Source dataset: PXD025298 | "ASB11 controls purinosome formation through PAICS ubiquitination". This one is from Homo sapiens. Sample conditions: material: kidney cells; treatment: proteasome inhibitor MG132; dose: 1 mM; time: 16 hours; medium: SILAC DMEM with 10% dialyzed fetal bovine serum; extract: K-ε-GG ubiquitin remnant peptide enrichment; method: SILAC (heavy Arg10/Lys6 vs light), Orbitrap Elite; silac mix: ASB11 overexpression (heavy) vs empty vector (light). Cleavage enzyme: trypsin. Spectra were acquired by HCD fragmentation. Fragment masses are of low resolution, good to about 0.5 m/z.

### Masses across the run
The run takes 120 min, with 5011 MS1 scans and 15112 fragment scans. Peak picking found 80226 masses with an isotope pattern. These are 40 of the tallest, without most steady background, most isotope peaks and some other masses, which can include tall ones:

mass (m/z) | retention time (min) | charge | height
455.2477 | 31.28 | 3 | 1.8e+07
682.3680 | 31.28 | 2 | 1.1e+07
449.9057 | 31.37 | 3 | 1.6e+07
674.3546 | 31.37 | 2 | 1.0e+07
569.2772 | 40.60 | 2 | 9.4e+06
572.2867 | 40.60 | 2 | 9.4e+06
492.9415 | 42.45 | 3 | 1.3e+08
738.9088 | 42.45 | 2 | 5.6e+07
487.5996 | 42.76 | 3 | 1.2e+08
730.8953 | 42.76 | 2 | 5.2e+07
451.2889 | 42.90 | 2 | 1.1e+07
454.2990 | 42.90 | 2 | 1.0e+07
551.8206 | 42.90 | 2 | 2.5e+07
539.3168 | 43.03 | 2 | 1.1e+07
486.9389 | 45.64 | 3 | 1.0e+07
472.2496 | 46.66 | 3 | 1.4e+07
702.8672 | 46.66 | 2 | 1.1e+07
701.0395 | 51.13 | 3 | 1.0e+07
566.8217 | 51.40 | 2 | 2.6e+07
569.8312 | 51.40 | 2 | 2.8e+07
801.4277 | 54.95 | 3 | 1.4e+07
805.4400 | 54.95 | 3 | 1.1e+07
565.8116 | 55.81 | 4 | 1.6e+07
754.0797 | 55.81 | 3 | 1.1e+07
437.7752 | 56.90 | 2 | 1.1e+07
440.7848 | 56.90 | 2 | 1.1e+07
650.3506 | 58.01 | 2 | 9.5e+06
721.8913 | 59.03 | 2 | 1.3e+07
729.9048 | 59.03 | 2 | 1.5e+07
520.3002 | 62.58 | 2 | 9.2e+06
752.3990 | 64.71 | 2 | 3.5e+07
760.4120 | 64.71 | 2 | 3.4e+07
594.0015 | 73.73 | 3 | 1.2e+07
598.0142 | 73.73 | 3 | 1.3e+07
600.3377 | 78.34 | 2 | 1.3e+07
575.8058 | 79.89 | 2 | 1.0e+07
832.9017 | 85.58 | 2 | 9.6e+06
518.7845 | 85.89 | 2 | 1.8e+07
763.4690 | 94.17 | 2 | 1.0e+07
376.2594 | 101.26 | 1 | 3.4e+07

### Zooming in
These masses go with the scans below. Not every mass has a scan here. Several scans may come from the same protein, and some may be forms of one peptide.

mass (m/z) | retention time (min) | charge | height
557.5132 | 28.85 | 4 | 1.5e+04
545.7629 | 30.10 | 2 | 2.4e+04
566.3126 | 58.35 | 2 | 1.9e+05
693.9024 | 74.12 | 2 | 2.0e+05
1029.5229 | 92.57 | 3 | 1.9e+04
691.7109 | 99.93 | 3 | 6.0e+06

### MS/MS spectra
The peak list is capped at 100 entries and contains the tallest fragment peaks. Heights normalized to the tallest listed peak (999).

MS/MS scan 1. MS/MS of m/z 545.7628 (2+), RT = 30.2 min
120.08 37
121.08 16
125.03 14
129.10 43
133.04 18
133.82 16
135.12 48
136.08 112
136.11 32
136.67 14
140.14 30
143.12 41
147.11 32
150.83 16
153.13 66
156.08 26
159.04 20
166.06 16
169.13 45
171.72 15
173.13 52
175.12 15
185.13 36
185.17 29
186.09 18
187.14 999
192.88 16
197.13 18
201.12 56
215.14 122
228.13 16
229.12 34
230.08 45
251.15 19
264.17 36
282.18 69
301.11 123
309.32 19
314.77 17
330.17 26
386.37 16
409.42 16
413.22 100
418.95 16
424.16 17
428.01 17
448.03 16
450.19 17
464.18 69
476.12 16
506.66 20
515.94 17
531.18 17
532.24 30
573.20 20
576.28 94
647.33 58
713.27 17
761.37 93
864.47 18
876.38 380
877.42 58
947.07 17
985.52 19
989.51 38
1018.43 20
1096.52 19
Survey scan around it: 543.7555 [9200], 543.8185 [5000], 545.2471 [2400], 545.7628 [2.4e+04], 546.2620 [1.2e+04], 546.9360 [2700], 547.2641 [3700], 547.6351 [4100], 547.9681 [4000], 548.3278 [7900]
What it could be:
1. DVDNAYM[Oxidation]IK[Label:13C(6)] - 0.99
Protein: Keratin, type II cytoskeletal 2 epidermal (KRT2, P35908) (or a close relative), a common contaminant
Ions assigned: y1-H2O at 135.12, imm Y at 136.08, y1 at 153.13, a2 at 187.14, b2 at 215.14, b3 at 330.17, y3 at 413.22, y4 at 576.28, y5 at 647.33, y6 at 761.37, y7 at 876.38, y7 iso1 at 877.42

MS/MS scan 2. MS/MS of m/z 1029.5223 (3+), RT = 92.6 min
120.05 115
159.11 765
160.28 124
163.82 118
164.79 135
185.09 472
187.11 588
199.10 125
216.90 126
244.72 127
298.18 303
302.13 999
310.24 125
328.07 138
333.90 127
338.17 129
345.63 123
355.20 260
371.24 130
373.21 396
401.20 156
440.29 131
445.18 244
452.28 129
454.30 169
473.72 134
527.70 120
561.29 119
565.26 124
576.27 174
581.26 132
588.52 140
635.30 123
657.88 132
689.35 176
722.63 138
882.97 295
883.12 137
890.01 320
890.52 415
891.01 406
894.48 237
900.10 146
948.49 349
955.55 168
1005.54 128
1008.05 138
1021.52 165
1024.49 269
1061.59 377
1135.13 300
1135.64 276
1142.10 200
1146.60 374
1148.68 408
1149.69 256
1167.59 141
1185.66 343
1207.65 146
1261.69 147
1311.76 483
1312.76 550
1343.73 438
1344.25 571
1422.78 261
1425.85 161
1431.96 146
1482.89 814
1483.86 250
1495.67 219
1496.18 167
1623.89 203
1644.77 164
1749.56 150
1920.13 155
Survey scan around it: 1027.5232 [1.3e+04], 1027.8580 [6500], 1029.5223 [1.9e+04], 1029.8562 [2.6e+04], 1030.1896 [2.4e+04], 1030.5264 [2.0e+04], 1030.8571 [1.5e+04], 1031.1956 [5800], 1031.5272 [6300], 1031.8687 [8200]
What it could be:
1. SVDVTNTTFLLMAASIYLHDQNPDAALR[Label:13C(6)15N(4)] - 0.99
Protein: Coatomer subunit epsilon (COPE, O14579)
Ions assigned: imm F at 120.05, a2 at 159.11, y1 at 185.09, b2 at 187.11, y2 at 298.18, b3 at 302.13, a4 at 373.21, b4 at 401.20, y4 at 440.29, y6-NH3 at 635.30, a7 at 689.35, y16^2 at 882.97, y8 at 894.48, y17^2 at 948.49, y19^2 at 1061.59, y20^2 at 1135.13, y10 at 1146.60, y21^2 at 1185.66, y24^2 at 1343.73, y12 at 1422.78

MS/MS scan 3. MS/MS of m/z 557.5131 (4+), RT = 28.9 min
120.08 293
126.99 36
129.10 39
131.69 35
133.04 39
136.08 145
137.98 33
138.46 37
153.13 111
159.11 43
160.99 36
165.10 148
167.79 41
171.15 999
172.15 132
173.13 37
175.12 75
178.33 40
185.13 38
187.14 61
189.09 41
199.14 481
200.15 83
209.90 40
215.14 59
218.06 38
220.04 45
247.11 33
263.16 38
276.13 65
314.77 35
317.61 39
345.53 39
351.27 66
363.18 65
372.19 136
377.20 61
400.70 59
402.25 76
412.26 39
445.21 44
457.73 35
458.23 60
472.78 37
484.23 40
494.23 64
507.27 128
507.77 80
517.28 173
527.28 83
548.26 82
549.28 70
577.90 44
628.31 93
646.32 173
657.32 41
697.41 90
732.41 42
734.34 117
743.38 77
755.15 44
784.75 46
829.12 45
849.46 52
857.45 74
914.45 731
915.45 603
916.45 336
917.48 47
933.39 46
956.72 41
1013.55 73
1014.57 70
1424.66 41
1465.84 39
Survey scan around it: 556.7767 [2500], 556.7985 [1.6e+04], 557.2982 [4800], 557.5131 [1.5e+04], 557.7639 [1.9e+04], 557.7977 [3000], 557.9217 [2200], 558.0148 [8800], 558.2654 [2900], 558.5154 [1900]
What it could be:
1. HFILDEC[Carbamidomethyl]DK[Label:13C(6)15N(2)]M[Oxidation]LEQLDMR[Label:13C(6)15N(4)] - 0.40
Protein: Spliceosome RNA helicase DDX39B (DDX39B, Q13838), if the peptide is right
Ions assigned: imm F at 120.08, y1 at 185.13, y4-NH3 at 527.28, y16^3 at 697.41, y7 at 914.45, b15^2 at 956.72

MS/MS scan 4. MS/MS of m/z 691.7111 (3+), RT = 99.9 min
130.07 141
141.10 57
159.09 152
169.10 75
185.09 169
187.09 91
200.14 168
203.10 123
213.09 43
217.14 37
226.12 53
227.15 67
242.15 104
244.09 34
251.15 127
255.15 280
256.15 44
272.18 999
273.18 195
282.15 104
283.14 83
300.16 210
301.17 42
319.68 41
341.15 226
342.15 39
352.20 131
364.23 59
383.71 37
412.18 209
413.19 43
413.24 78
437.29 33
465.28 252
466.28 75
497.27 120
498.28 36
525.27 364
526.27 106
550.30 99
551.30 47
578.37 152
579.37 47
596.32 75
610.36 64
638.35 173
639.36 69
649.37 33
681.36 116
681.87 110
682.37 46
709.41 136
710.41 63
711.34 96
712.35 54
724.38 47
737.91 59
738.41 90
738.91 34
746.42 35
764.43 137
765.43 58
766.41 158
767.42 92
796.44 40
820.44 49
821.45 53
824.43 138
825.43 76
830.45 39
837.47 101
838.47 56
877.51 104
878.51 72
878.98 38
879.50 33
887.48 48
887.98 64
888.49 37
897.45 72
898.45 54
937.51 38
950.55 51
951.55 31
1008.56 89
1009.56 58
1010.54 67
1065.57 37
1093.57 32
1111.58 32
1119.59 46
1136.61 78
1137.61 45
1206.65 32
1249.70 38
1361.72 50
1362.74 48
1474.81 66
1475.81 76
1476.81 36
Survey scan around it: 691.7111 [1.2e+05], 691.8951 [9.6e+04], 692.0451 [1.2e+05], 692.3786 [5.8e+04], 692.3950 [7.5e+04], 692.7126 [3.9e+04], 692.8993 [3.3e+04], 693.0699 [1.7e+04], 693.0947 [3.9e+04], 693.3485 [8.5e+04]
What it could be:
1. AIRQQDPGAALGKQYSLTR - 0.40
Protein: Acyl-CoA synthetase short-chain family member 3, mitochondrial (ACSS3, Q9H6R3), if the peptide is right
Ions assigned: b2 at 185.09, b3 at 341.15, y9-NH3^2 at 525.27, y16^3 at 578.37, y13^2 at 681.36, y7-H2O at 877.51, b9 at 937.51, b10 at 1008.56, b10 iso1 at 1009.56, y9 at 1065.57, y10 at 1136.61, y10 iso1 at 1137.61, y13 at 1361.72, y13 iso1 at 1362.74

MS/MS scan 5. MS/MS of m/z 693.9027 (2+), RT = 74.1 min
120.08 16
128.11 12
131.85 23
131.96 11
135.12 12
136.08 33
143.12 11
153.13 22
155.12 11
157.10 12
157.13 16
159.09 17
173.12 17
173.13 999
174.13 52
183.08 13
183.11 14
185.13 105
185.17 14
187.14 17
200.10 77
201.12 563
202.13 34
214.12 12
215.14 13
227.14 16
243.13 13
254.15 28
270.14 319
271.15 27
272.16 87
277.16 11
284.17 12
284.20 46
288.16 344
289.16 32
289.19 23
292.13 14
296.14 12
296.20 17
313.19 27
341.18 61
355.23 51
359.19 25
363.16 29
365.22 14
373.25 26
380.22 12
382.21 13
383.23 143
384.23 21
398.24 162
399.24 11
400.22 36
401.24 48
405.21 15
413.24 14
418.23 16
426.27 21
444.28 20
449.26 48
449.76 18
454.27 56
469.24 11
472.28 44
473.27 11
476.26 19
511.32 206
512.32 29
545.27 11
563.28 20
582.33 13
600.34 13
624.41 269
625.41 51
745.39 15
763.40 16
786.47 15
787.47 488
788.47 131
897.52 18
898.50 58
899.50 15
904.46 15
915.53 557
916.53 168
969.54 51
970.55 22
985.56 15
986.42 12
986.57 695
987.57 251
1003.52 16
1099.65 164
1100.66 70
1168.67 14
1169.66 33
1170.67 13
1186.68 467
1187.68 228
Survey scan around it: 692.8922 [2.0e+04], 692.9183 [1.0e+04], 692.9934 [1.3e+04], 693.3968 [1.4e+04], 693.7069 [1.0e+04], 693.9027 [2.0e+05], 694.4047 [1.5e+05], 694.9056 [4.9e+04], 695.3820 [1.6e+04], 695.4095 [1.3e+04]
What it could be:
1. KALASEDVTALLR - 0.95
2. KALSAEDVTALLR - 0.05
These differ by one swap of neighbours.
Protein: Lysine-specific demethylase 5D (KDM5D, Q9BY66)
Ions assigned for the first candidate: b2 at 200.10, y2-H2O at 270.14, y2 at 288.16, b3 at 313.19, y3-H2O at 383.23, y3 at 401.24, b5-NH3 at 454.27, y4 at 472.28, y4 iso1 at 473.27, y7 at 787.47, y7 iso1 at 788.47, b9 at 915.53, y8 at 916.53, b10-NH3 at 969.54, b10-NH3 iso1 at 970.55, b10 at 986.57, b10 iso1 at 987.57, b11 at 1099.65, b11 iso1 at 1100.66, y11-H2O at 1169.66, y11 at 1187.68

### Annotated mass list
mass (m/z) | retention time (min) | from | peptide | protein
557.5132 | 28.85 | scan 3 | HFILDEC[Carbamidomethyl]DK[Label:13C(6)15N(2)]M[Oxidation]LEQLDMR[Label:13C(6)15N(4)] (only a guess) | DDX39B, if the peptide is right
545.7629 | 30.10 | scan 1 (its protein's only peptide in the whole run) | DVDNAYM[Oxidation]IK[Label:13C(6)] | KRT2 (or a close relative), a contaminant (rests on one peptide)
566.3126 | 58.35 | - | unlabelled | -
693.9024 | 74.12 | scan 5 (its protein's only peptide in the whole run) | KALASEDVTALLR | KDM5D (rests on one peptide)
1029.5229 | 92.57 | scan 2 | SVDVTNTTFLLMAASIYLHDQNPDAALR[Label:13C(6)15N(4)] | COPE
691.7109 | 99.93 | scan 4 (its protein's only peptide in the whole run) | AIRQQDPGAALGKQYSLTR (only a guess) | ACSS3, if the peptide is right (rests on one peptide)